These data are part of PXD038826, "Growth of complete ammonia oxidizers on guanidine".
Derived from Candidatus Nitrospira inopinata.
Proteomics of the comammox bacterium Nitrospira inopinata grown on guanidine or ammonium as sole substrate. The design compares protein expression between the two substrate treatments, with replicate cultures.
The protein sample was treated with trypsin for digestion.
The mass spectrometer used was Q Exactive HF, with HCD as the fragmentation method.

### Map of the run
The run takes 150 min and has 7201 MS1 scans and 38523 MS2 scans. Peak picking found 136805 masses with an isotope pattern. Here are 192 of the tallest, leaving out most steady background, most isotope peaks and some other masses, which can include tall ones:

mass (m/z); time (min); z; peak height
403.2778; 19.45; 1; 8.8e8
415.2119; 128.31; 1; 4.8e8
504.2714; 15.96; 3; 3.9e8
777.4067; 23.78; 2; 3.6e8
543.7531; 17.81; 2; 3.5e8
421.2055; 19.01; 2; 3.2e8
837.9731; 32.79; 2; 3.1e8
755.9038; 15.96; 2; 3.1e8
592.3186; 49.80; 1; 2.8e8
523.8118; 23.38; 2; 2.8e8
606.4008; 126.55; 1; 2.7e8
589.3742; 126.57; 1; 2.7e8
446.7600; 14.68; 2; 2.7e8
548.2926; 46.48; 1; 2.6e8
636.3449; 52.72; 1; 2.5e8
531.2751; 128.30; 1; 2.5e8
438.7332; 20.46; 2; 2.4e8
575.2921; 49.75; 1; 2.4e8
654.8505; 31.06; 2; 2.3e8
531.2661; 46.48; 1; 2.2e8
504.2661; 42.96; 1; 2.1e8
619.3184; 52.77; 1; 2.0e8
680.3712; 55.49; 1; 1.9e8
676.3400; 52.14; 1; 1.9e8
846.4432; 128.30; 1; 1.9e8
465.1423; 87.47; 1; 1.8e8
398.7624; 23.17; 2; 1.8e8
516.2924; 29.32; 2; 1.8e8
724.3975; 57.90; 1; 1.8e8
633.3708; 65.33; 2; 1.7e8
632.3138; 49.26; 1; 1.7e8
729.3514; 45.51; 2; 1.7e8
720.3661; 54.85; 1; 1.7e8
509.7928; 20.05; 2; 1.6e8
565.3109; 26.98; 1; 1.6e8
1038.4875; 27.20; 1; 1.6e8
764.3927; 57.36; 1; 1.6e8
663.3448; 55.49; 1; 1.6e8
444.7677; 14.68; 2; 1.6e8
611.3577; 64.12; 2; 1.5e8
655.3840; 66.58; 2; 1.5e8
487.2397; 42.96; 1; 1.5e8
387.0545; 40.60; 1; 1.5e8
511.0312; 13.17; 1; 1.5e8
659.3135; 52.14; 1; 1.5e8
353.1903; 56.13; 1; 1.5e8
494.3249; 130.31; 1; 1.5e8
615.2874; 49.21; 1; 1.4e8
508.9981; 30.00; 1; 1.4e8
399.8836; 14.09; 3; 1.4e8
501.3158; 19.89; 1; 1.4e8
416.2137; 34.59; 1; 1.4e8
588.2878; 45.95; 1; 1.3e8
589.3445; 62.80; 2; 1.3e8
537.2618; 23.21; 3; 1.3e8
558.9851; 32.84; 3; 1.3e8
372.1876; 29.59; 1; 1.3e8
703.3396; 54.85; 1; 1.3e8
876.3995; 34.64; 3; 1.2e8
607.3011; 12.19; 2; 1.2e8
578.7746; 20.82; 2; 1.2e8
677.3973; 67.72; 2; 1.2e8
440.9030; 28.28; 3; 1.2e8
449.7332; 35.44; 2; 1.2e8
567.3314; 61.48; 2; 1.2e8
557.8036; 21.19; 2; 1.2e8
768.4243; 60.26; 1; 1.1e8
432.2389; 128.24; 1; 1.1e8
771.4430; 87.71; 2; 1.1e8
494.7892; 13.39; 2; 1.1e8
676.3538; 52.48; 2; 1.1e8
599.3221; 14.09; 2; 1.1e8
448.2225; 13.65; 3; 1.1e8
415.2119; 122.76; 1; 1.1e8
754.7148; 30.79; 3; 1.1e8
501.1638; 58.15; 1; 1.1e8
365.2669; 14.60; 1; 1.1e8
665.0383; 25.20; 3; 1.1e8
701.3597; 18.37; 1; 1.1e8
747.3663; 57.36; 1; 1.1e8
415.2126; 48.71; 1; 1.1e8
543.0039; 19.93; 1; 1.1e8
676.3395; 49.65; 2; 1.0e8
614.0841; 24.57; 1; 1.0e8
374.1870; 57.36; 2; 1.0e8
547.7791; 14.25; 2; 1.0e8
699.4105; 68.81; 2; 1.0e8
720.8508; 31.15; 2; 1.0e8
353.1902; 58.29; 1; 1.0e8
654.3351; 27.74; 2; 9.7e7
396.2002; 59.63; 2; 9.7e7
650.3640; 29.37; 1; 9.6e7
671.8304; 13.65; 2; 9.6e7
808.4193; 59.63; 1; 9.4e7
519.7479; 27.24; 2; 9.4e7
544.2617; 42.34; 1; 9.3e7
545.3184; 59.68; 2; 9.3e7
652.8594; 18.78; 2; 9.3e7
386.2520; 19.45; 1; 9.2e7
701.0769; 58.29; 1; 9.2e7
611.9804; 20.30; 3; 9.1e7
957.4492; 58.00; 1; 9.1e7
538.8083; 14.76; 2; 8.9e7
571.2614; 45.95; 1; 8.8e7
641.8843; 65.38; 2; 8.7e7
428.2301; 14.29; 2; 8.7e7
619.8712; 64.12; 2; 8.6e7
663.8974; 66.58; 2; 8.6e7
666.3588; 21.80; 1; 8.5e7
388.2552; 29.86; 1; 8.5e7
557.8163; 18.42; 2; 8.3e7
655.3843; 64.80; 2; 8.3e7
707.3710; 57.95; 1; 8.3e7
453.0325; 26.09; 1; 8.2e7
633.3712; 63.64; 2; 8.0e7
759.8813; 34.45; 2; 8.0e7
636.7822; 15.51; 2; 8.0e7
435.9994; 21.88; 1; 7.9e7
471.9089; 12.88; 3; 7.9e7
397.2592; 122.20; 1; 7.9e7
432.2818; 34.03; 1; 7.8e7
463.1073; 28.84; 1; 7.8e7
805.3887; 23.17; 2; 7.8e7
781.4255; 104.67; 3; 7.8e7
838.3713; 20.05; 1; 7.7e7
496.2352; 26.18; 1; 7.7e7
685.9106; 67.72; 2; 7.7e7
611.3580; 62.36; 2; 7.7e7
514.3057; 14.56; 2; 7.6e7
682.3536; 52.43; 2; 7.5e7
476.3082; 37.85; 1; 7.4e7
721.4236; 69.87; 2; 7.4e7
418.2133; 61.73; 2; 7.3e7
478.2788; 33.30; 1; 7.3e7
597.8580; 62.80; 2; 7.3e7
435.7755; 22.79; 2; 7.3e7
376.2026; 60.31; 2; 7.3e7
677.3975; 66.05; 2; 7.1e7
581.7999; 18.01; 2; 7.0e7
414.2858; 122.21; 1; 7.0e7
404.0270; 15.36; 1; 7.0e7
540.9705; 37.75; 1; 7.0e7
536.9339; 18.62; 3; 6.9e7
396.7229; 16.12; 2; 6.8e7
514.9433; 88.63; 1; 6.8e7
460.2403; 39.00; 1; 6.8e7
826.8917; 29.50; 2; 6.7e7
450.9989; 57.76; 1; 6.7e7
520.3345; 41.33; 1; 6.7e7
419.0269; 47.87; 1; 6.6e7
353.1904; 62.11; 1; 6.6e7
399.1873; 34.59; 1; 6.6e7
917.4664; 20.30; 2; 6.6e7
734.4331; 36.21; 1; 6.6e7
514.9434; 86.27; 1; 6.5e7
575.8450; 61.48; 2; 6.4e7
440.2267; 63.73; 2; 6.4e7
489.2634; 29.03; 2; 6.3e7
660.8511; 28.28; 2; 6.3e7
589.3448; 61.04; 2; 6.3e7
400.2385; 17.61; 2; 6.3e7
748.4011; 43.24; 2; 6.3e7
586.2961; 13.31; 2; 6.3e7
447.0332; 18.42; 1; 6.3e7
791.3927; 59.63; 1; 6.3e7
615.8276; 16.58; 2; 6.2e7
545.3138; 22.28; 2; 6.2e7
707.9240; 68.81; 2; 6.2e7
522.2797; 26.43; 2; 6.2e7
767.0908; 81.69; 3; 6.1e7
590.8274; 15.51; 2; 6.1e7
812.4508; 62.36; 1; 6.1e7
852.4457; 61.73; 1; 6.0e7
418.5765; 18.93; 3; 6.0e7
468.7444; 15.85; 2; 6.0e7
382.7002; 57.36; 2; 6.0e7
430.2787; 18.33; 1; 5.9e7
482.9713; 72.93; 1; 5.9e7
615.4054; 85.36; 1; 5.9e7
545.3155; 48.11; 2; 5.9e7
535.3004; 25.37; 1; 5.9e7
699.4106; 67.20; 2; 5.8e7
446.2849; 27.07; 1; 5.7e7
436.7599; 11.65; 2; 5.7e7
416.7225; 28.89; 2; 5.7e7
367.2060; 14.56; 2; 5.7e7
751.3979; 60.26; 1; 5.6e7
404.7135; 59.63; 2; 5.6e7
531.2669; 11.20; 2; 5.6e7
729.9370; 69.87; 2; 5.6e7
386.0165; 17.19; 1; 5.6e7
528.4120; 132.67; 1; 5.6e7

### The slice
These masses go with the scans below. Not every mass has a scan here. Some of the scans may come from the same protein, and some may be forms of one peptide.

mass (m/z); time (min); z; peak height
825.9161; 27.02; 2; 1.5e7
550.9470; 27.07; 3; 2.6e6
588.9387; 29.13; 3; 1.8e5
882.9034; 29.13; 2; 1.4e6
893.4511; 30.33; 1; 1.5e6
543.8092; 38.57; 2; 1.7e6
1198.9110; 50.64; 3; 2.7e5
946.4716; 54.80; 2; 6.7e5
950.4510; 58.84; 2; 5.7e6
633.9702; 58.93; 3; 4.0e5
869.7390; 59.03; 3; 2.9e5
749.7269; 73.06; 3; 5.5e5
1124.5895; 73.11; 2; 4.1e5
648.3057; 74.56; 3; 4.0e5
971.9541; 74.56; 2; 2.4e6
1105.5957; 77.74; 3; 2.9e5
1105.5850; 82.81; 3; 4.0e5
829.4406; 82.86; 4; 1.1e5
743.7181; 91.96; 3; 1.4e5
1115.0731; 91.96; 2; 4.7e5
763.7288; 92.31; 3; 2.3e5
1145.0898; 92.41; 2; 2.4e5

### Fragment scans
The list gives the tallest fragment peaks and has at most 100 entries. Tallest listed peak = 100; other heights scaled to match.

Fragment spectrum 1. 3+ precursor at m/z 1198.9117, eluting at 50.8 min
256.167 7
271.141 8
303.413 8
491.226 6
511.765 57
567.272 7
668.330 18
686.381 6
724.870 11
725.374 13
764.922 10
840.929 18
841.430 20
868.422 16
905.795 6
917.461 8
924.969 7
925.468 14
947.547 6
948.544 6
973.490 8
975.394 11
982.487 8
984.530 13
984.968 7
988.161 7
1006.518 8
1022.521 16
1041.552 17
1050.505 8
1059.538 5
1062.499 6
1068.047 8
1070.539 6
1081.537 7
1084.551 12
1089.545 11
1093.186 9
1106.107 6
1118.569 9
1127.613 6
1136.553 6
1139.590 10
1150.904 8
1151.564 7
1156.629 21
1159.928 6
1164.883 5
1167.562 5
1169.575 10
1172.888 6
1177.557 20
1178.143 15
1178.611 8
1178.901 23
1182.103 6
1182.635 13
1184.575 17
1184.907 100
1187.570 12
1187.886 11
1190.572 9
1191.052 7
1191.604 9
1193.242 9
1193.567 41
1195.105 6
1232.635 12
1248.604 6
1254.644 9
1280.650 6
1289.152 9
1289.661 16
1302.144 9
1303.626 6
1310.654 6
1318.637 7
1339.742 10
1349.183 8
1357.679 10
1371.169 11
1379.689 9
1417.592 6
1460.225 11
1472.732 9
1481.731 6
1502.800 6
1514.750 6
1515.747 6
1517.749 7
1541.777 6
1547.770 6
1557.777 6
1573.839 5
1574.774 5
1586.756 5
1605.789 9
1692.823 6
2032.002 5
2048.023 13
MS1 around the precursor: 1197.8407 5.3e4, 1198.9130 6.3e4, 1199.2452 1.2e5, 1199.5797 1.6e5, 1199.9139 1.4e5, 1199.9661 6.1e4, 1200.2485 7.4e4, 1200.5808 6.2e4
ID: [Carbamyl]-GAFENDGFHNTQVSAKIGTELPTDGRLEFNMR (15%); or GAFENDGFHNTQVSAK[Carbamyl]IGTELPTDGRLEFNMR (10%); or anything else (75%)
Ions assigned for the leading candidate: 511.765 y8(2+); 567.272 y4; 668.330 y11(2+); 724.870 y12(2+); 725.374 y12(2+) M+1; 868.422 y15(2+); 924.969 y16(2+); 925.468 y16(2+) M+1; 1022.521 y8; 1059.538 y19-17(2+); 1068.047 y19(2+); 1193.242 parent-17(3+); 1280.650 y23-17(2+); 1289.152 y23(2+); 1289.661 y23(2+) M+1; 1318.637 y11-17; 1349.183 y24-17(2+); 1357.679 y24(2+); 1514.750 b28(2+); 2048.023 y18

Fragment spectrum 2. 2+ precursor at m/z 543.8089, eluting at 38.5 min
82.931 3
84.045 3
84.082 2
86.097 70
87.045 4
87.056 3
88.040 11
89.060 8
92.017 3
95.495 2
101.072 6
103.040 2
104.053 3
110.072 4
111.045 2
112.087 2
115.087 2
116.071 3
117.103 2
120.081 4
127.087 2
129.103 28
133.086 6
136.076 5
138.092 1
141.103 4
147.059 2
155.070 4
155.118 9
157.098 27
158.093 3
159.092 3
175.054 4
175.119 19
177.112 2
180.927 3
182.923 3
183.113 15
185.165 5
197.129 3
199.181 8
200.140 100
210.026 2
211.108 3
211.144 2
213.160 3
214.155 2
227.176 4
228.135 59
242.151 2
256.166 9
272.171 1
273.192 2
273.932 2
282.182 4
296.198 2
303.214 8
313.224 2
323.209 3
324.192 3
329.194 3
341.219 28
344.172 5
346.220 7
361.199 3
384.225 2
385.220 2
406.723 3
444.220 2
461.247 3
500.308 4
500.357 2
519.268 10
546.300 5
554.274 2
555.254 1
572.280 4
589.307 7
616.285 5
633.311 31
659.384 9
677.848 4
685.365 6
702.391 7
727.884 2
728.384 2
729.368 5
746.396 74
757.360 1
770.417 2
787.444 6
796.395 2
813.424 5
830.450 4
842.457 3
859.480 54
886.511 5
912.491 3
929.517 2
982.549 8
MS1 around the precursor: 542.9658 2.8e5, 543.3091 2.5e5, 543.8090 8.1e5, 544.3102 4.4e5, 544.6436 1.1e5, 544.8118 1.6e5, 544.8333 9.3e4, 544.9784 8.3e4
ID: NLILNGTWR (99%)
Ions assigned: 86.097 L/I immonium; 87.056 a1; 112.087 R-17 immonium; 158.093 y1-17; 159.092 W immonium; 175.119 y1; 199.181 int. LI-28; 200.140 a2; 211.108 b2-17; 227.176 int. LI; 228.135 b2; 313.224 a3; 323.209 b3-18; 324.192 b3-17; 341.219 b3; 344.172 y2-17; 361.199 y2; 519.268 y4; 616.285 y5-17; 633.311 y5; 728.384 y6-18; 729.368 y6-17; 746.396 y6; 842.457 y7-17; 859.480 y7; 912.491 b8

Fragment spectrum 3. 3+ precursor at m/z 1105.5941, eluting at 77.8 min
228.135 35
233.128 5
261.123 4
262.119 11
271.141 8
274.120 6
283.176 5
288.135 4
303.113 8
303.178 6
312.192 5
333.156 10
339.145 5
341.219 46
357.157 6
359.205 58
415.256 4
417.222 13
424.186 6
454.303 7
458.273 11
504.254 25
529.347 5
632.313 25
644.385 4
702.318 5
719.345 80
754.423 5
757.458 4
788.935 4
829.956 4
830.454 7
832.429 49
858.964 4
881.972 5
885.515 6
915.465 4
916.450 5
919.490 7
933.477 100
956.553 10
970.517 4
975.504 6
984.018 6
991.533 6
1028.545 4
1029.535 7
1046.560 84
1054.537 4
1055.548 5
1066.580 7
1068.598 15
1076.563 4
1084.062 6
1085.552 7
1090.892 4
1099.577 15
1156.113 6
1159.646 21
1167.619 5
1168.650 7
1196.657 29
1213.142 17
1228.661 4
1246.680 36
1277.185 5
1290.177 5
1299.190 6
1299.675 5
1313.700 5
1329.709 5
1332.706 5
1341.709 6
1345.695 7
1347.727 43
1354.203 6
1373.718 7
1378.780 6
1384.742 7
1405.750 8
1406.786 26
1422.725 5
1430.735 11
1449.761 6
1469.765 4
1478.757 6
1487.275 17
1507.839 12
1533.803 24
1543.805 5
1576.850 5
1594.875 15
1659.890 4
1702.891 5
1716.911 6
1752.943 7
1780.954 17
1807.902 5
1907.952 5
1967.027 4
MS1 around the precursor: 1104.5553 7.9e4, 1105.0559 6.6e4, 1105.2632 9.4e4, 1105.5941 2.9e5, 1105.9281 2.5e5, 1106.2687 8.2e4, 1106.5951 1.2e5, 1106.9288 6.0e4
ID: NLILNGTWRQPITSWWTSLLTLSQSNQR with an M+1 precursor (99%)
Ions assigned: 228.135 b2; 274.120 int. SW; 288.135 int. TW; 303.178 y2; 312.192 int. PIT; 341.219 b3; 415.256 int. TSLL; 417.222 y3; 454.303 b4; 504.254 y4; 632.313 y5; 702.318 y6-17; 719.345 y6; 754.423 b13(2+); 788.935 b14-18(2+); 832.429 y7; 881.972 b15-18(2+); 915.465 y8-18; 916.450 y8-17; 933.477 y8; 975.504 b16-17(2+); 984.018 b16(2+); 1028.545 y9-18; 1029.535 y9-17; 1046.560 y9; 1068.598 b9; 1099.577 parent-17(3+); 1159.646 y10; 1196.657 b10; 1228.661 y11-18; 1246.680 y11; 1329.709 y12-18; 1347.727 y12; 1373.718 y23(2+); 1405.750 b24(2+); 1406.786 b12; 1430.735 y24(2+); 1478.757 y25-17(2+); 1487.275 y25(2+); 1507.839 b13; 1533.803 y13; 1543.805 y26(2+); 1576.850 b14-18; 1594.875 b14; 1780.954 b15; 1907.952 y16; 1967.027 b16

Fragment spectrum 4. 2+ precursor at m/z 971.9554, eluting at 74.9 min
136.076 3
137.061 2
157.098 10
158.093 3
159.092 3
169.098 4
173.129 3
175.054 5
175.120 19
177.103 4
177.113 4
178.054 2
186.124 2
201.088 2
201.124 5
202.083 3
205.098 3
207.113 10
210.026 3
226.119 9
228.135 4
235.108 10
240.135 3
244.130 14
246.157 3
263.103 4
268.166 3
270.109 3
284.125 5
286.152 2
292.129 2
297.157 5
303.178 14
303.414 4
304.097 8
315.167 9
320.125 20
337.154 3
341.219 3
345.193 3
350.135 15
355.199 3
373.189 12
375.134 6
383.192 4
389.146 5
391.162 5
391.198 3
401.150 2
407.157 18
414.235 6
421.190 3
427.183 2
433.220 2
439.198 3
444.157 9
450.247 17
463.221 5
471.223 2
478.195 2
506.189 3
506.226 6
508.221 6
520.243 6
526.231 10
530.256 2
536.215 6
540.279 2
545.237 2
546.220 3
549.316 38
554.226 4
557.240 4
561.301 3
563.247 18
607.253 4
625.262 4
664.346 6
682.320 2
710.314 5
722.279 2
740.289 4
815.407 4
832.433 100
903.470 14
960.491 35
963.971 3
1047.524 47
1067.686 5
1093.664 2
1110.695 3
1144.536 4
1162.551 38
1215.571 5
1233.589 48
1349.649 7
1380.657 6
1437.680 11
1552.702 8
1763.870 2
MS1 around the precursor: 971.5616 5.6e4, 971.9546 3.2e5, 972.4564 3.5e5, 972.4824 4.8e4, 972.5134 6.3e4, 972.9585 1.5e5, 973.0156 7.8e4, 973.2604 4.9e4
ID: [Carbamyl]-LSFDGFADSGAPADVFGAR (85%); or anything else (15%)
Ions assigned: 157.098 b1; 158.093 y1-17; 169.098 int. AP; 175.120 y1; 177.103 int. GF-28; 205.098 int. GF; 207.113 int. SF-28; 226.119 b2-18; 235.108 int. SF; 240.135 int. APA; 244.130 b2; 246.157 y2; 263.103 int. FD; 284.125 int. PAD; 286.152 y3-17; 297.157 int. GAPA; 303.178 y3; 320.125 int. FDG; 350.135 int. SFD; 373.189 b3-18; 383.192 int. PADV; 391.162 int. DGFA; 391.198 b3; 407.157 int. SFDG; 433.220 y4-17; 450.247 y4; 506.226 b4; 545.237 b5-18; 549.316 y5; 563.247 b5; 664.346 y6; 682.320 y14-17(2+); 710.314 b6; 815.407 y8-17; 832.433 y8; 903.470 y9; 960.491 y10; 1047.524 y11; 1144.536 y12-18; 1162.551 y12; 1215.571 y13-18; 1233.589 y13; 1380.657 y14; 1437.680 y15; 1552.702 y16

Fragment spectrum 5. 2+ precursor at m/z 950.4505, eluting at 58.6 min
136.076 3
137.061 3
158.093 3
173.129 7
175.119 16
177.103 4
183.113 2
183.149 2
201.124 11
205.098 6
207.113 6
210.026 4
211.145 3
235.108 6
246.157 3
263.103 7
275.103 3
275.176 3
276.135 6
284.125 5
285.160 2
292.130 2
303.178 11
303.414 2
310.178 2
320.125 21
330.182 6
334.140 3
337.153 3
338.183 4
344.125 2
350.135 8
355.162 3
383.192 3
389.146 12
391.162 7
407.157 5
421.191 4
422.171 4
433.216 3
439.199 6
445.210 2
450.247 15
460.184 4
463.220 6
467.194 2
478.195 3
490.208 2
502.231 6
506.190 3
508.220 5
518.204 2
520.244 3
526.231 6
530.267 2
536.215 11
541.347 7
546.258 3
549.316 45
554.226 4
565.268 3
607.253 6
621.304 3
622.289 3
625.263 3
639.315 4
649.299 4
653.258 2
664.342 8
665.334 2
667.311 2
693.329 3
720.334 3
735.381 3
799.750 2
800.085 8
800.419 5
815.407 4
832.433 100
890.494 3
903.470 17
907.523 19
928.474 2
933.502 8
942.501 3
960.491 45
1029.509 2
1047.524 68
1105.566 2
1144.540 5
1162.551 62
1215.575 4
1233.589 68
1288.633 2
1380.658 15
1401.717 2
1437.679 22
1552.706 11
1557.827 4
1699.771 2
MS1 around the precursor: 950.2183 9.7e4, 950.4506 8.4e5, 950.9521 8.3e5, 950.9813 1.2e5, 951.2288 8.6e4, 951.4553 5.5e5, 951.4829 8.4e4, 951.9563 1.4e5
Relative to scan 4, this peptide measures about 43.01 Da lighter. The peaks in common include that scan's y9, y10, y11, y12, y13, y14, y15 and y16. Moved by the same mass: scan 4's b2 to 201.124, b4 to 463.220, b5 to 520.244, b6 to 667.311.
ID: LSFDGFADSGAPADVFGAR (99%)
Ions assigned: 158.093 y1-17; 173.129 a2; 175.119 y1; 177.103 int. GF-28; 183.113 b2-18; 201.124 b2; 205.098 int. GF; 207.113 int. SF-28; 235.108 int. SF; 246.157 y2; 263.103 int. FD; 276.135 int. GFA; 284.125 int. PAD; 303.178 y3; 320.125 int. FDG; 330.182 b3-18; 334.140 int. FAD; 350.135 int. SFD; 355.162 int. APAD; 383.192 int. PADV; 391.162 int. DGFA; 407.157 int. SFDG; 433.216 y4-17; 445.210 b4-18; 450.247 y4; 463.220 b4; 467.194 int. FDGF; 502.231 b5-18; 520.244 b5; 549.316 y5; 639.315 a6; 649.299 b6-18; 664.342 y6; 667.311 b6; 720.334 b7-18; 735.381 y7; 815.407 y8-17; 832.433 y8; 903.470 y9; 960.491 y10; 1029.509 y11-18; 1047.524 y11; 1144.540 y12-18; 1162.551 y12; 1215.575 y13-18; 1233.589 y13; 1380.658 y14; 1437.679 y15; 1552.706 y16; 1699.771 y17

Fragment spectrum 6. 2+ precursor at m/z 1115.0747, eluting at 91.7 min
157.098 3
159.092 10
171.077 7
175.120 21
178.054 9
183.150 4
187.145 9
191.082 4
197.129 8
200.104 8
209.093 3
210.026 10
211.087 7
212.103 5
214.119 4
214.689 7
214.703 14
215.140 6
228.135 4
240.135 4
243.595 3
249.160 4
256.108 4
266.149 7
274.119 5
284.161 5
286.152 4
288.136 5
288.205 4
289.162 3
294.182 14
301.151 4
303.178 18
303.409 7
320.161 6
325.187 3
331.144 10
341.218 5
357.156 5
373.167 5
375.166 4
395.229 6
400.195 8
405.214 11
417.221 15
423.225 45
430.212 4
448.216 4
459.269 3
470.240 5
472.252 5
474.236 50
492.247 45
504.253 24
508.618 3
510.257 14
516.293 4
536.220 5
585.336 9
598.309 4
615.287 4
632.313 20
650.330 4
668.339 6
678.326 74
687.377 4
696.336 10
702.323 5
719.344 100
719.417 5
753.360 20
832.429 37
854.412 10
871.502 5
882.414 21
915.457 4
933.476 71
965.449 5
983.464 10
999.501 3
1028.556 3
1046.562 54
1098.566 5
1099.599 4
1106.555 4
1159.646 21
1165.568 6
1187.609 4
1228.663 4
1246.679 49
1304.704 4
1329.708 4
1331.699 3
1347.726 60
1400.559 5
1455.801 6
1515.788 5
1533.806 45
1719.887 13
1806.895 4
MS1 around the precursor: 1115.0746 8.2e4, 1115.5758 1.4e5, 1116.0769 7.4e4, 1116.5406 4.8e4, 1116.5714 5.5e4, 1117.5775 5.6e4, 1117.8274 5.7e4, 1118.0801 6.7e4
ID: [Gln->pyro-Glu]-QPITSWWTSLLTLSQSNQR (99%)
Ions assigned: 159.092 W immonium; 175.120 y1; 187.145 int. IT-28; 191.082 b2-18; 197.129 int. IT-18; 209.093 b2; 215.140 int. IT; 256.108 int. SW-18; 274.119 int. SW; 286.152 y2-17; 288.136 int. WT; 294.182 a3; 303.178 y2; 357.156 int. TSW-18; 373.167 int. WW; 375.166 int. TSW; 395.229 a4; 400.195 y3-17; 405.214 b4-18; 417.221 y3; 423.225 b4; 492.247 b5-18; 504.253 y4; 510.257 b5; 615.287 y5-17; 632.313 y5; 668.339 a6; 678.326 b6-18; 696.336 b6; 702.323 y6-17; 719.344 y6; 832.429 y7; 882.414 b7; 933.476 y8; 965.449 b8-18; 983.464 b8; 1028.556 y9-18; 1046.562 y9; 1106.555 parent-17(2+); 1159.646 y10; 1165.568 b10-18; 1228.663 y11-18; 1246.679 y11; 1329.708 y12-18; 1347.726 y12; 1515.788 y13-18; 1533.806 y13; 1719.887 y14

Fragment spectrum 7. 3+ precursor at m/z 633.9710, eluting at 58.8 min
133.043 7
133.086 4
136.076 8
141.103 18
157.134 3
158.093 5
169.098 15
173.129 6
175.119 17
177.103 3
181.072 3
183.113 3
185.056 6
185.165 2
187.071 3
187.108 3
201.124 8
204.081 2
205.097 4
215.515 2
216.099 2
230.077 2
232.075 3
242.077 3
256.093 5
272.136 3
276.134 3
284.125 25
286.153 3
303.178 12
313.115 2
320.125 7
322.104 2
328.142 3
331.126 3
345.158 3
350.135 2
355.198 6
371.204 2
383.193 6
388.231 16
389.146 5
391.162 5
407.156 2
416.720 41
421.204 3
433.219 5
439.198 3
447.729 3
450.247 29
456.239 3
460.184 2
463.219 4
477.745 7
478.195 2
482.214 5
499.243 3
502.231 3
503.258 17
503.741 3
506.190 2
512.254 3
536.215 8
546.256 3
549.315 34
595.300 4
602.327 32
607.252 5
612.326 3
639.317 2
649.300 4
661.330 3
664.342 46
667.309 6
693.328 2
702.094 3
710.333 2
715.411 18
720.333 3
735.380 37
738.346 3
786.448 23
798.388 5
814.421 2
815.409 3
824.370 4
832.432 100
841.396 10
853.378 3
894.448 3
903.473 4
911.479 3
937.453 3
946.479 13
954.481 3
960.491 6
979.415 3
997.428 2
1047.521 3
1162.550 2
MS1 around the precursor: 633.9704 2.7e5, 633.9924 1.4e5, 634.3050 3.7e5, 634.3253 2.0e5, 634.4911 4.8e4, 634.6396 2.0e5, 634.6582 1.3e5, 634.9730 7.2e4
Same neutral mass as scan 5, at another charge and at about the same time. Shared peaks include scan 5's y5, y6, y7, y8, y9, y10, y11 and y12.
ID: LSFDGFADSGAPADVFGAR (99%)
Ions assigned: 141.103 int. AP-28; 158.093 y1-17; 169.098 int. AP; 173.129 a2; 175.119 y1; 177.103 int. GF-28; 183.113 b2-18; 187.071 int. AD; 201.124 b2; 205.097 int. GF; 216.099 int. SGA; 276.134 int. GFA; 284.125 int. PAD; 286.153 y3-17; 303.178 y3; 320.125 int. FDG; 331.126 int. ADSG; 350.135 int. SFD; 383.193 int. PADV; 391.162 int. DGFA; 407.156 int. SFDG; 416.720 y8(2+); 433.219 y4-17; 450.247 y4; 463.219 b4; 502.231 b5-18; 549.315 y5; 639.317 a6; 649.300 b6-18; 664.342 y6; 667.309 b6; 710.333 y15-18(2+); 720.333 b7-18; 735.380 y7; 738.346 b7; 814.421 y8-18; 815.409 y8-17; 832.432 y8; 853.378 b8; 903.473 y9; 960.491 y10; 979.415 b10-18; 997.428 b10; 1047.521 y11; 1162.550 y12

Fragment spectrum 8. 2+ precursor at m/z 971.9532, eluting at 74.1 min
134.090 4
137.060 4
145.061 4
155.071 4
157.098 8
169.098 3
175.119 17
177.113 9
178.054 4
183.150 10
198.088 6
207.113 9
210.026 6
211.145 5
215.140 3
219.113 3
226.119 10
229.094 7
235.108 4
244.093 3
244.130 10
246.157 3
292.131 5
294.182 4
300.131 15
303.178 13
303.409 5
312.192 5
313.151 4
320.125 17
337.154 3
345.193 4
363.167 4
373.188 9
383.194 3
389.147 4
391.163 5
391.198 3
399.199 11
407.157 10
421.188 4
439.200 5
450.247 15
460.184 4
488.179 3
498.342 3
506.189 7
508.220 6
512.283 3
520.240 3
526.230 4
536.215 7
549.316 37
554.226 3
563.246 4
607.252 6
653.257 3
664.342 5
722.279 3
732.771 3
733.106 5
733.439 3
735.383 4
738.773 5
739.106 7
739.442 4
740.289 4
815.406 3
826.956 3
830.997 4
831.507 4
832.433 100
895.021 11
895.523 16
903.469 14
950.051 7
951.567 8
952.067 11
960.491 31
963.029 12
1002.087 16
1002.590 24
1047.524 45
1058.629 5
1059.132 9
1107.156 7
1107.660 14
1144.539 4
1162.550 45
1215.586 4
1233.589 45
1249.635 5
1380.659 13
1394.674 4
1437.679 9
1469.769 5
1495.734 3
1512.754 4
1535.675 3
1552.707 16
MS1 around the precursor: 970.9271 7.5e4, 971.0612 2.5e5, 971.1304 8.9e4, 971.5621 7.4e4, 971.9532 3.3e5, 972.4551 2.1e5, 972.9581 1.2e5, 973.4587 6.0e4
Same precursor as scan 4. Shared peaks include scan 4's y9, y10, y11, y12, y13, y14, y15 and y16.
ID: [Carbamyl]-LSFDGFADSGAPADVFGAR (85%); or anything else (15%)
Ions assigned: 145.061 int. SG; 157.098 b1; 169.098 int. AP; 175.119 y1; 207.113 int. SF-28; 219.113 int. FA; 226.119 b2-18; 235.108 int. SF; 244.130 b2; 246.157 y2; 303.178 y3; 313.151 int. SGAP; 320.125 int. FDG; 373.188 b3-18; 383.194 int. PADV; 391.163 int. DGFA; 391.198 b3; 407.157 int. SFDG; 450.247 y4; 549.316 y5; 563.246 b5; 664.342 y6; 735.383 y7; 815.406 y8-17; 832.433 y8; 903.469 y9; 960.491 y10; 1047.524 y11; 1144.539 y12-18; 1162.550 y12; 1215.586 y13-18; 1233.589 y13; 1380.659 y14; 1437.679 y15; 1535.675 y16-17; 1552.707 y16

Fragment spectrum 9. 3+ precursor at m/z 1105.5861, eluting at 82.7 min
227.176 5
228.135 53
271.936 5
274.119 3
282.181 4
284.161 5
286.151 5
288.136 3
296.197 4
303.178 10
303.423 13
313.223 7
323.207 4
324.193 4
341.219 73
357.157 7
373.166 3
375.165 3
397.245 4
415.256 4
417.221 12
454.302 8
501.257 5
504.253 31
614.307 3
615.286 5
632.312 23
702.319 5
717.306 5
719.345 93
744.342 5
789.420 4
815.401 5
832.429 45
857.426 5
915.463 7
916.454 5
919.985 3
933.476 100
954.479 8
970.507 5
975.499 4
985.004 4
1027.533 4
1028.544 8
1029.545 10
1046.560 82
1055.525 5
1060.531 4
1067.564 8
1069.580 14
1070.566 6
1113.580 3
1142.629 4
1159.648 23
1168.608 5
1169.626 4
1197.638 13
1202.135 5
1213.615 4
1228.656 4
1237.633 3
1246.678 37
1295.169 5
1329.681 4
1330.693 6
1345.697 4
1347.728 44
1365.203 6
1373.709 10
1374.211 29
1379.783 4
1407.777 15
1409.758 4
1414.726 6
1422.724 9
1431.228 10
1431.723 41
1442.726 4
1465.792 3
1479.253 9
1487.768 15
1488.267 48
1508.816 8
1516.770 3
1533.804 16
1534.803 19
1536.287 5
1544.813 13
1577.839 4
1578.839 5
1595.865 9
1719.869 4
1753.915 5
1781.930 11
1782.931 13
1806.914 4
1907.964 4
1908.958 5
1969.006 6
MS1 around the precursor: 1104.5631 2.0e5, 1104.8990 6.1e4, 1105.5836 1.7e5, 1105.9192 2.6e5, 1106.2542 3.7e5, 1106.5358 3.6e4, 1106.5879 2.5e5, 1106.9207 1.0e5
Relative to scan 6, this peptide measures about 1085.60 Da heavier. Recurring here: that scan's y7, y8, y9, y10, y11, y12, y13 and y14. Moved by the same mass: that scan's b4 to 1508.816 (b13 here), b5 to 1595.865 (b14 here), b6 to 1781.930 (b15 here).
ID: NLILN[Deamidated]GTWRQPITSWWTSLLTLSQSNQR (85%); or anything else (15%)
Ions assigned: 227.176 int. LI; 228.135 b2; 274.119 int. SW; 286.151 y2-17; 288.136 int. TW; 303.178 y2; 313.223 a3; 323.207 b3-18; 324.193 b3-17; 341.219 b3; 357.157 int. TSW-18; 373.166 int. WW; 375.165 int. TSW; 415.256 int. TSLL; 417.221 y3; 454.302 b4; 501.257 int. GTWR; 504.253 y4; 614.307 y5-18; 615.286 y5-17; 632.312 y5; 702.319 y6-17; 719.345 y6; 789.420 b14-18(2+); 815.401 y7-17; 832.429 y7; 915.463 y8-18; 916.454 y8-17; 933.476 y8; 954.479 y16(2+); 975.499 b16-18(2+); 1028.544 y9-18; 1029.545 y9-18 M+1; 1046.560 y9; 1067.564 y27(3+); 1069.580 b9; 1159.648 y10; 1197.638 b10; 1228.656 y11-18; 1246.678 y11; 1330.693 y12-17; 1347.728 y12; 1365.203 y23-17(2+); 1373.709 y23(2+); 1374.211 y23(2+) M+1; 1379.783 a12; 1407.777 b12; 1431.228 y24(2+); 1479.253 y25-17(2+); 1487.768 y25(2+); 1488.267 y25(2+) M+1; 1508.816 b13; 1516.770 y13-17; 1533.804 y13; 1534.803 y13 M+1; 1577.839 b14-18; 1578.839 b14-17; 1595.865 b14; 1719.869 y14; 1781.930 b15; 1782.931 b15 M+1; 1806.914 y15; 1907.964 y16; 1908.958 y16 M+1

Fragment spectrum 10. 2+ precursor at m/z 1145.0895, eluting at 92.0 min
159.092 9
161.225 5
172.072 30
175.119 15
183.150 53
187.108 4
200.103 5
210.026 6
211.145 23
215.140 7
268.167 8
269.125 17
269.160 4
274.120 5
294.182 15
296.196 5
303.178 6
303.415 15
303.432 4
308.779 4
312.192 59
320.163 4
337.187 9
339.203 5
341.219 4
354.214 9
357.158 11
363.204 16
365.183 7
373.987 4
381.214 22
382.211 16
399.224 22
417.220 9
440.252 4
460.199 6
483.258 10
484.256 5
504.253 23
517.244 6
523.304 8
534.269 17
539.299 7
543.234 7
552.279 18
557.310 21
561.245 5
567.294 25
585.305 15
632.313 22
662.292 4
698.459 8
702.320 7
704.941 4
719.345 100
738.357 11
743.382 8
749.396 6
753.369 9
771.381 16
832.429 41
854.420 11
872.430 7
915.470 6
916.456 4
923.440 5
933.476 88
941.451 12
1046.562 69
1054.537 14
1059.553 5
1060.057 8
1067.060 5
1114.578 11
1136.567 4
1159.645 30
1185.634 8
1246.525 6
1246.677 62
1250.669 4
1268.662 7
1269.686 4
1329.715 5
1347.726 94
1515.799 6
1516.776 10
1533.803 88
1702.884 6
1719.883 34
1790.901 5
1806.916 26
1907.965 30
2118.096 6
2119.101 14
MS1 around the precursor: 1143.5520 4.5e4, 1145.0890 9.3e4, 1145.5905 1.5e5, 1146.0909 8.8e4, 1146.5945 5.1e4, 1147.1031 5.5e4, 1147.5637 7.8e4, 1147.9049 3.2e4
Against scan 6, the neutral mass is about 60.03 Da heavier. Recurring here: that scan's y7, y8, y9, y10, y11, y12, y13 and y14. Shifted by that mass: scan 6's b2 to 269.125, b4 to 483.258.
ID: [Carbamyl]-QPITSWWTSLLTLSQSNQR (90%)
Ions assigned: 159.092 W immonium; 172.072 b1; 175.119 y1; 183.150 int. PI-28; 211.145 int. PI; 215.140 int. IT; 269.125 b2; 274.120 int. SW; 294.182 int. PIT-18; 303.178 y2; 312.192 int. PIT; 354.214 a3; 365.183 b3-17; 382.211 b3; 399.224 int. PITS; 417.220 y3; 460.199 int. SWW; 483.258 b4; 504.253 y4; 552.279 b5-18; 561.245 int. TSWW; 585.305 int. PITSW; 632.313 y5; 702.320 y6-17; 719.345 y6; 738.357 b6-18; 771.381 int. PITSWW; 832.429 y7; 915.470 y8-18; 916.456 y8-17; 933.476 y8; 1046.562 y9; 1059.553 y18(2+); 1060.057 y18(2+) M+1; 1136.567 parent-17(2+); 1159.645 y10; 1246.677 y11; 1329.715 y12-18; 1347.726 y12; 1515.799 y13-18; 1516.776 y13-17; 1533.803 y13; 1719.883 y14; 1806.916 y15; 1907.965 y16; 2118.096 y18; 2119.101 y18 M+1

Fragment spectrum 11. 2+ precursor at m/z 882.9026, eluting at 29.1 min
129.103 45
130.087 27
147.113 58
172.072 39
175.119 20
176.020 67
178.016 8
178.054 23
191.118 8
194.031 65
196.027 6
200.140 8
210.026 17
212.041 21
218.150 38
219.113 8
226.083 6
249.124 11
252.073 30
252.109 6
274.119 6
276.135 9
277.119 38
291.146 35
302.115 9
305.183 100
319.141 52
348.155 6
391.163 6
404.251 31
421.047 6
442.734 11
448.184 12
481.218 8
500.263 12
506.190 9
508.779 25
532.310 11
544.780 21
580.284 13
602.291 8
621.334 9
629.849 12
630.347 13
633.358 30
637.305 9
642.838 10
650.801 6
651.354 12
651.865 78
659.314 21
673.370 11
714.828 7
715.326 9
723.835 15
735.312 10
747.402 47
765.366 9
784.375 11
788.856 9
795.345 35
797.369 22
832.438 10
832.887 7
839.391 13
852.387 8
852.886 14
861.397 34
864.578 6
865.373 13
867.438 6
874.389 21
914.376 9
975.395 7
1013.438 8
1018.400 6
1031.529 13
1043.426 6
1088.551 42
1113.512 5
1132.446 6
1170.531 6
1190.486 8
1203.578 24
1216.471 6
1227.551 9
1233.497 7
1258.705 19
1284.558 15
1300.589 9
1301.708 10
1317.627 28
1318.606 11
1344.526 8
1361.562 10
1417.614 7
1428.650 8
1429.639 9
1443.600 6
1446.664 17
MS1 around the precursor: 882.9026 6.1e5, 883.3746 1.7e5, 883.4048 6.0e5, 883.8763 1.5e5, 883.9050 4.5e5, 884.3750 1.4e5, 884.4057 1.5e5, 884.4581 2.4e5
ID: [Carbamyl]-GAFENDGFHNTQVSAK (90%)
Ions assigned: 129.103 y1-18; 130.087 y1-17; 147.113 y1; 172.072 b2; 191.118 int. AF-28; 200.140 y2-18; 218.150 y2; 219.113 int. AF; 249.124 int. FE-28; 252.109 int. HN; 277.119 int. FE; 291.146 a3; 305.183 y3; 319.141 b3; 348.155 int. AFE; 391.163 int. FEN; 404.251 y4; 442.734 y8(2+); 448.184 b4; 481.218 int. HNTQ; 506.190 int. FEND; 532.310 y5; 544.780 y10(2+); 602.291 y11(2+); 633.358 y6; 650.801 y12-17(2+); 659.314 y12(2+); 714.828 y13-18(2+); 715.326 y13-17(2+); 723.835 y13(2+); 747.402 y7; 788.856 y14-17(2+); 797.369 y14(2+); 832.887 y15(2+); 867.438 y8-17; 874.389 parent-17(2+); 1018.400 b9; 1031.529 y9; 1088.551 y10; 1132.446 b10; 1203.578 y11; 1216.471 b11-17; 1233.497 b11; 1300.589 y12-17; 1317.627 y12; 1344.526 b12-17; 1361.562 b12; 1428.650 y13-18; 1429.639 y13-17; 1443.600 b13-17; 1446.664 y13

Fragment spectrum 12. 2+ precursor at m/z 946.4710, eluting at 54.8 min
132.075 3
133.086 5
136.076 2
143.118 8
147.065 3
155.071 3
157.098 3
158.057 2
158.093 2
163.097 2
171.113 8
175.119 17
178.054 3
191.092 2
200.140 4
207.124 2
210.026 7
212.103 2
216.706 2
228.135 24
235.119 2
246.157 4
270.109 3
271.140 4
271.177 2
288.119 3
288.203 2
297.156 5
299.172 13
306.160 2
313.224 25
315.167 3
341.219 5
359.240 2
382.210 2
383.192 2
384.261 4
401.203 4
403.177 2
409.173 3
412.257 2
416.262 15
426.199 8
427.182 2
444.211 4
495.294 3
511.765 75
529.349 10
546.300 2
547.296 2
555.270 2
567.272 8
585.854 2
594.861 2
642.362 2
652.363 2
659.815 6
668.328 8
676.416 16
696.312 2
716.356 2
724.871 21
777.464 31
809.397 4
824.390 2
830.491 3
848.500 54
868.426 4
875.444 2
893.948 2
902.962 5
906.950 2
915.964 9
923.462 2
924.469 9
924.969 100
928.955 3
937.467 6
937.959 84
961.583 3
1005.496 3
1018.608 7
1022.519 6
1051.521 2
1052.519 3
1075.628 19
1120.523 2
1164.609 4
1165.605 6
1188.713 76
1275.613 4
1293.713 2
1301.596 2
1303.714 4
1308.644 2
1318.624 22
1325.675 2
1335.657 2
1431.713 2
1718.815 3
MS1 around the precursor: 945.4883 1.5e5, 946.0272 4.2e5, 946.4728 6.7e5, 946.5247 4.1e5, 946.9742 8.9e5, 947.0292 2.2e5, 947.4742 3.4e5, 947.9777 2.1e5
ID: [Carbamyl]-IGTELPTDGRLEFNMR (90%)
Ions assigned: 157.098 b1; 158.093 y1-17; 175.119 y1; 270.109 int. GTE-18; 288.119 int. GTE; 297.156 b3-18; 306.160 y2; 315.167 b3; 401.203 int. GTEL; 403.177 y3-17; 426.199 b4-18; 444.211 b4; 511.765 y8(2+); 567.272 y4; 659.815 y11-17(2+); 668.328 y11(2+); 696.312 y5; 716.356 y12-17(2+); 724.871 y12(2+); 809.397 y6; 868.426 y15(2+); 937.467 parent-18(2+); 937.959 parent-17(2+); 1005.496 y8-17; 1022.519 y8; 1120.523 y9-17; 1308.644 b12-17; 1318.624 y11-17; 1325.675 b12; 1335.657 y11; 1431.713 y12-17; 1718.815 y15-17

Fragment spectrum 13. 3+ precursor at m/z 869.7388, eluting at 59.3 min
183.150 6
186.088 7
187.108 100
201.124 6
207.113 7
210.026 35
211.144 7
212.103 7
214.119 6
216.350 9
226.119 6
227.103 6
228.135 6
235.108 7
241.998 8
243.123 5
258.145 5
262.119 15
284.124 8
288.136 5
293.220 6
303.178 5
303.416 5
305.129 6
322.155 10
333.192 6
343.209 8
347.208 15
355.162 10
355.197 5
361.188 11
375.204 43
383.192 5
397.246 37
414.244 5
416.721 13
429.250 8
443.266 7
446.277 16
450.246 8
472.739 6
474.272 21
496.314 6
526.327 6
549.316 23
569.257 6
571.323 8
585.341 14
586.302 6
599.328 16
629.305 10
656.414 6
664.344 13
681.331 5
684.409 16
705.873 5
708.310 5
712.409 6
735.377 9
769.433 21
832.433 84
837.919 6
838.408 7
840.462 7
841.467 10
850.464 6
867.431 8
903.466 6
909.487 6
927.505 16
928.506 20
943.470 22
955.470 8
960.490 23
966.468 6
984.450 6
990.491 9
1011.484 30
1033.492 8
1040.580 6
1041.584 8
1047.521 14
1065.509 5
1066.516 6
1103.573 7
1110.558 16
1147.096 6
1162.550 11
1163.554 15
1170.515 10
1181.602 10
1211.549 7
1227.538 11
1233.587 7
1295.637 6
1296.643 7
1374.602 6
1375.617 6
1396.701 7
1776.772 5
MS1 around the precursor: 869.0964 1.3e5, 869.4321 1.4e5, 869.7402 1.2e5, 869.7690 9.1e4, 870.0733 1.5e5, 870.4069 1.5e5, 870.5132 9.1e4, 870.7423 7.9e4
Relative to scan 7, this peptide measures about 707.30 Da heavier. The peaks in common include that scan's y6, y7, y8, y8(2+), y9, y10, y11 and y12. Moved by the same mass: that scan's b4 to 1170.515 (b9 here), b6 to 1374.602 (b11 here).
ID: WYDSRLSFDGFADSGAPADVFGAR (99%)
Ions assigned: 226.119 int. GAP; 284.124 int. PAD; 303.178 y3; 322.155 a2; 355.162 int. APAD; 375.204 int. VFGA; 383.192 int. PADV; 416.721 y8(2+); 450.246 y4; 549.316 y5; 664.344 y6; 708.310 b5; 735.377 y7; 832.433 y8; 903.466 y9; 943.470 y10-17; 960.490 y10; 1047.521 y11; 1162.550 y12; 1163.554 y12 M+1; 1170.515 b9; 1227.538 b10; 1233.587 y13; 1374.602 b11

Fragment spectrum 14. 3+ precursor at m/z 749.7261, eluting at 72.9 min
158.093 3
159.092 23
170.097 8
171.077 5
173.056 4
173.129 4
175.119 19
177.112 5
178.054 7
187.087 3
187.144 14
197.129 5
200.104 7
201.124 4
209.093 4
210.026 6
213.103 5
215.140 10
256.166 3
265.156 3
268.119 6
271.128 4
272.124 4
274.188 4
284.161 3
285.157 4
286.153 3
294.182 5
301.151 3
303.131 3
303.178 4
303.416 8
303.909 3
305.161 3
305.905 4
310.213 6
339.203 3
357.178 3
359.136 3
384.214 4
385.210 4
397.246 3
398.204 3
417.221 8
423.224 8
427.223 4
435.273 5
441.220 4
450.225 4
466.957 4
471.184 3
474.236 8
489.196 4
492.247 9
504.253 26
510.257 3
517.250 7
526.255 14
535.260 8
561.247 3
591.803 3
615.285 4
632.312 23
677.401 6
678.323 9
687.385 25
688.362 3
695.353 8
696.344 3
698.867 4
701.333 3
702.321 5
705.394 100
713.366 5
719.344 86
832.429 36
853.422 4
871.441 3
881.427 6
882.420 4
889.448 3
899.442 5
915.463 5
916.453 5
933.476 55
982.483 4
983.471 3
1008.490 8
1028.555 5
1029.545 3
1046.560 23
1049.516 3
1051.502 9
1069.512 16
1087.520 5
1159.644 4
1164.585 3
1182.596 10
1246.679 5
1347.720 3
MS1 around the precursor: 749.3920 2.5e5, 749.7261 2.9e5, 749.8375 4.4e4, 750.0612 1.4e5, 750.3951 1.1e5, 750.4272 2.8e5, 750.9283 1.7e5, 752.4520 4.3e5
ID: QPITSWWTSLLTLSQSNQR with an M+1 precursor (99%)
Ions assigned: 158.093 y1-17; 159.092 W immonium; 173.129 int. SL-28; 175.119 y1; 187.144 int. IT-28; 197.129 int. IT-18; 201.124 int. SL; 209.093 b2-17; 215.140 int. IT; 286.153 y2-17; 303.131 int. SQS; 303.178 y2; 339.203 b3; 417.221 y3; 423.224 b4-17; 504.253 y4; 510.257 b5-17; 561.247 int. TSWW; 615.285 y5-17; 632.312 y5; 695.353 b6-18; 701.333 y6-18; 702.321 y6-17; 713.366 b6; 719.344 y6; 832.429 y7; 871.441 a7; 881.427 b7-18; 882.420 b7-17; 899.442 b7; 915.463 y8-18; 916.453 y8-17; 933.476 y8; 982.483 b8-18; 983.471 b8-17; 1028.555 y9-18; 1046.560 y9; 1069.512 b9-18; 1087.520 b9; 1159.644 y10; 1182.596 b10-18; 1246.679 y11; 1347.720 y12

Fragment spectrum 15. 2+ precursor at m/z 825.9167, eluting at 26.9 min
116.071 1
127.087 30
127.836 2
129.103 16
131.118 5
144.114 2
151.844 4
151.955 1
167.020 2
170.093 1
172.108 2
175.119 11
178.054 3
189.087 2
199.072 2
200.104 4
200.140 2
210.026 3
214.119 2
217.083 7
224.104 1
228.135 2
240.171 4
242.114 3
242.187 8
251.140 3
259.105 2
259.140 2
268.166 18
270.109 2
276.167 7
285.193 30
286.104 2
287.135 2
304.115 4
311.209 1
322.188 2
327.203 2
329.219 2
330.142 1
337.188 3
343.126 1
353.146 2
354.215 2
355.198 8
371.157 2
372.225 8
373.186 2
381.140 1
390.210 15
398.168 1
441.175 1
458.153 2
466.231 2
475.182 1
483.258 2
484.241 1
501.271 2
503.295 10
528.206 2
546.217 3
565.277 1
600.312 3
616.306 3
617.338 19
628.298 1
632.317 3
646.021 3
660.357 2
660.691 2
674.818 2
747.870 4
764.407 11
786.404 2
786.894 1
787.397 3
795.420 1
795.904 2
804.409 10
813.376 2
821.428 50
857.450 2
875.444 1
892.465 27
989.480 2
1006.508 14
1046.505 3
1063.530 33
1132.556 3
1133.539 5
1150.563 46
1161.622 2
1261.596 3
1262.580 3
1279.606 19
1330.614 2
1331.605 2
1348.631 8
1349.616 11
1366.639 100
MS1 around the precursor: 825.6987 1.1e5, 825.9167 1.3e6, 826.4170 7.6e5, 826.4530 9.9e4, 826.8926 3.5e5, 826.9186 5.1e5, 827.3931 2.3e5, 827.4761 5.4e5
ID: LK[Carbamyl]SESGNAGFNLNTR (85%); or [Carbamyl]-LKSESGNAGFNLNTR (5%)
Ions assigned for the leading candidate: 175.119 y1; 189.087 int. SE-28; 199.072 int. SE-18; 200.140 int. NL-28; 217.083 int. SE; 228.135 int. NL; 259.105 int. SGN; 259.140 y2-17; 268.166 b2-17; 276.167 y2; 285.193 b2; 286.104 int. SES-18; 304.115 int. SES; 330.142 int. SGNA; 354.215 b3-18; 355.198 b3-17; 372.225 b3; 373.186 y3-17; 390.210 y3; 483.258 b4-18; 484.241 b4-17; 501.271 b4; 503.295 y4; 600.312 y5-17; 617.338 y5; 628.298 b6-17; 674.818 y13-18(2+); 764.407 y6; 804.409 y7-17; 813.376 b8-17; 821.428 y7; 875.444 y8-17; 892.465 y8; 989.480 y9-17; 1006.508 y9; 1046.505 y10-17; 1063.530 y10; 1132.556 y11-18; 1133.539 y11-17; 1150.563 y11; 1262.580 y12-17; 1279.606 y12; 1348.631 y13-18; 1349.616 y13-17; 1366.639 y13

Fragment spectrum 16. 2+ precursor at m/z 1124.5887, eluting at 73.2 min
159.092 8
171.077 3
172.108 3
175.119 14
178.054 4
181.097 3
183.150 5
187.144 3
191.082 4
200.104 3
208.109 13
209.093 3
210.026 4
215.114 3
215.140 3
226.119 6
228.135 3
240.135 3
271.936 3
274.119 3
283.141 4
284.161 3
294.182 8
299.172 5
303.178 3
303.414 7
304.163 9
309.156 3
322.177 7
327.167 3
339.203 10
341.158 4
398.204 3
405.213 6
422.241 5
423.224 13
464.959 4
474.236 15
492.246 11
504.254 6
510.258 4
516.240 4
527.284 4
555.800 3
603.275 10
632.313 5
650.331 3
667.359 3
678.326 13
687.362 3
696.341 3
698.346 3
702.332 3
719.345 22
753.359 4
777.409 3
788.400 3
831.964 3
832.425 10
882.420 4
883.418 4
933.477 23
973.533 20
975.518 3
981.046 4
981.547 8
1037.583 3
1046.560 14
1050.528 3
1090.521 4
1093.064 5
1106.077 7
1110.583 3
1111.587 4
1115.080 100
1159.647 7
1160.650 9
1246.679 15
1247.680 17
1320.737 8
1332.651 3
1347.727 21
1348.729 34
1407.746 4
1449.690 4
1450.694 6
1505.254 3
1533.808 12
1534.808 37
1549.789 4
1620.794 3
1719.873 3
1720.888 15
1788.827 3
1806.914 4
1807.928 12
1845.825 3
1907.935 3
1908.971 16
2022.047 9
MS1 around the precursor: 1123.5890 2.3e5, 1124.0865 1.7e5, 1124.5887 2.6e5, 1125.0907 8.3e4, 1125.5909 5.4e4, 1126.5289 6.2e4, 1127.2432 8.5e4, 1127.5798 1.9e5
ID: QPITSWWTSLLTLSQSNQR with an M+2 precursor (99%)
Ions assigned: 159.092 W immonium; 175.119 y1; 187.144 int. IT-28; 208.109 b2-18; 209.093 b2-17; 215.140 int. IT; 226.119 b2; 274.119 int. SW; 303.178 y2; 322.177 b3-17; 339.203 b3; 422.241 b4-18; 423.224 b4-17; 504.254 y4; 510.258 b5-17; 527.284 b5; 632.313 y5; 696.341 b6-17; 719.345 y6; 832.425 y7; 882.420 b7-17; 883.418 b7-17 M+1; 933.477 y8; 1046.560 y9; 1115.080 parent-17(2+); 1159.647 y10; 1160.650 y10 M+1; 1246.679 y11; 1247.680 y11 M+1; 1347.727 y12; 1348.729 y12 M+1; 1533.808 y13; 1534.808 y13 M+1; 1719.873 y14; 1720.888 y14 M+1; 1806.914 y15; 1807.928 y15 M+1

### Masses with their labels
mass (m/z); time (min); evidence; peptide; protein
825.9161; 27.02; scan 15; LK[Carbamyl]SESGNAGFNLNTR (site uncertain); Putative Vitamin B12 transporter BtuB (A0A0S4L0I7)
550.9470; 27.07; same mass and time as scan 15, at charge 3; LK[Carbamyl]SESGNAGFNLNTR (site uncertain); Putative Vitamin B12 transporter BtuB (A0A0S4L0I7)
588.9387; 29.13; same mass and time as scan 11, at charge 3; [Carbamyl]-GAFENDGFHNTQVSAK; Putative Vitamin B12 transporter BtuB (A0A0S4L0I7)
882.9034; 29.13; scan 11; [Carbamyl]-GAFENDGFHNTQVSAK; Putative Vitamin B12 transporter BtuB (A0A0S4L0I7)
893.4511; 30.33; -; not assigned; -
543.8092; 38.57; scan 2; NLILNGTWR; Putative Vitamin B12 transporter BtuB (A0A0S4L0I7)
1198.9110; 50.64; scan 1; [Carbamyl]-GAFENDGFHNTQVSAKIGTELPTDGRLEFNMR (only a guess); Putative Vitamin B12 transporter BtuB (A0A0S4L0I7), if the peptide is right
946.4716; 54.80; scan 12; [Carbamyl]-IGTELPTDGRLEFNMR; Putative Vitamin B12 transporter BtuB (A0A0S4L0I7)
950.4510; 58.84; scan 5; LSFDGFADSGAPADVFGAR; Putative Vitamin B12 transporter BtuB (A0A0S4L0I7)
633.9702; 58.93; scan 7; LSFDGFADSGAPADVFGAR; Putative Vitamin B12 transporter BtuB (A0A0S4L0I7)
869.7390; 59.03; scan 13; WYDSRLSFDGFADSGAPADVFGAR; Putative Vitamin B12 transporter BtuB (A0A0S4L0I7)
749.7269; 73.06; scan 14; QPITSWWTSLLTLSQSNQR with an M+1 precursor; Putative Vitamin B12 transporter BtuB (A0A0S4L0I7)
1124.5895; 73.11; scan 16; QPITSWWTSLLTLSQSNQR with an M+2 precursor; Putative Vitamin B12 transporter BtuB (A0A0S4L0I7)
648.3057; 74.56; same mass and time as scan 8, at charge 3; [Carbamyl]-LSFDGFADSGAPADVFGAR; Putative Vitamin B12 transporter BtuB (A0A0S4L0I7)
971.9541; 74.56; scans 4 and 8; [Carbamyl]-LSFDGFADSGAPADVFGAR; Putative Vitamin B12 transporter BtuB (A0A0S4L0I7)
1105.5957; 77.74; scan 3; NLILNGTWRQPITSWWTSLLTLSQSNQR with an M+1 precursor; Putative Vitamin B12 transporter BtuB (A0A0S4L0I7)
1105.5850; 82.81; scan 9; NLILN[Deamidated]GTWRQPITSWWTSLLTLSQSNQR; Putative Vitamin B12 transporter BtuB (A0A0S4L0I7)
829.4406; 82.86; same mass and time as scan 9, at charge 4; NLILN[Deamidated]GTWRQPITSWWTSLLTLSQSNQR; Putative Vitamin B12 transporter BtuB (A0A0S4L0I7)
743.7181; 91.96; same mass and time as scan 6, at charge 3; [Gln->pyro-Glu]-QPITSWWTSLLTLSQSNQR; Putative Vitamin B12 transporter BtuB (A0A0S4L0I7)
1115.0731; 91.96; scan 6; [Gln->pyro-Glu]-QPITSWWTSLLTLSQSNQR; Putative Vitamin B12 transporter BtuB (A0A0S4L0I7)
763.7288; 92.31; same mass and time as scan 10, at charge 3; [Carbamyl]-QPITSWWTSLLTLSQSNQR; Putative Vitamin B12 transporter BtuB (A0A0S4L0I7)
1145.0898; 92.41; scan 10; [Carbamyl]-QPITSWWTSLLTLSQSNQR; Putative Vitamin B12 transporter BtuB (A0A0S4L0I7)

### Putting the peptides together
- Scans 2, 3, 4, 5, 6, 7, 8, 9, 10, 11, 12, 13, 14, 15 and 16: 8 peptides of Putative Vitamin B12 transporter BtuB (NITINOP_2550, A0A0S4L0I7, Candidatus Nitrospira). These scans cover residues 223-278 and 283-325 of its 680 residues. Scan 1 may belong here too.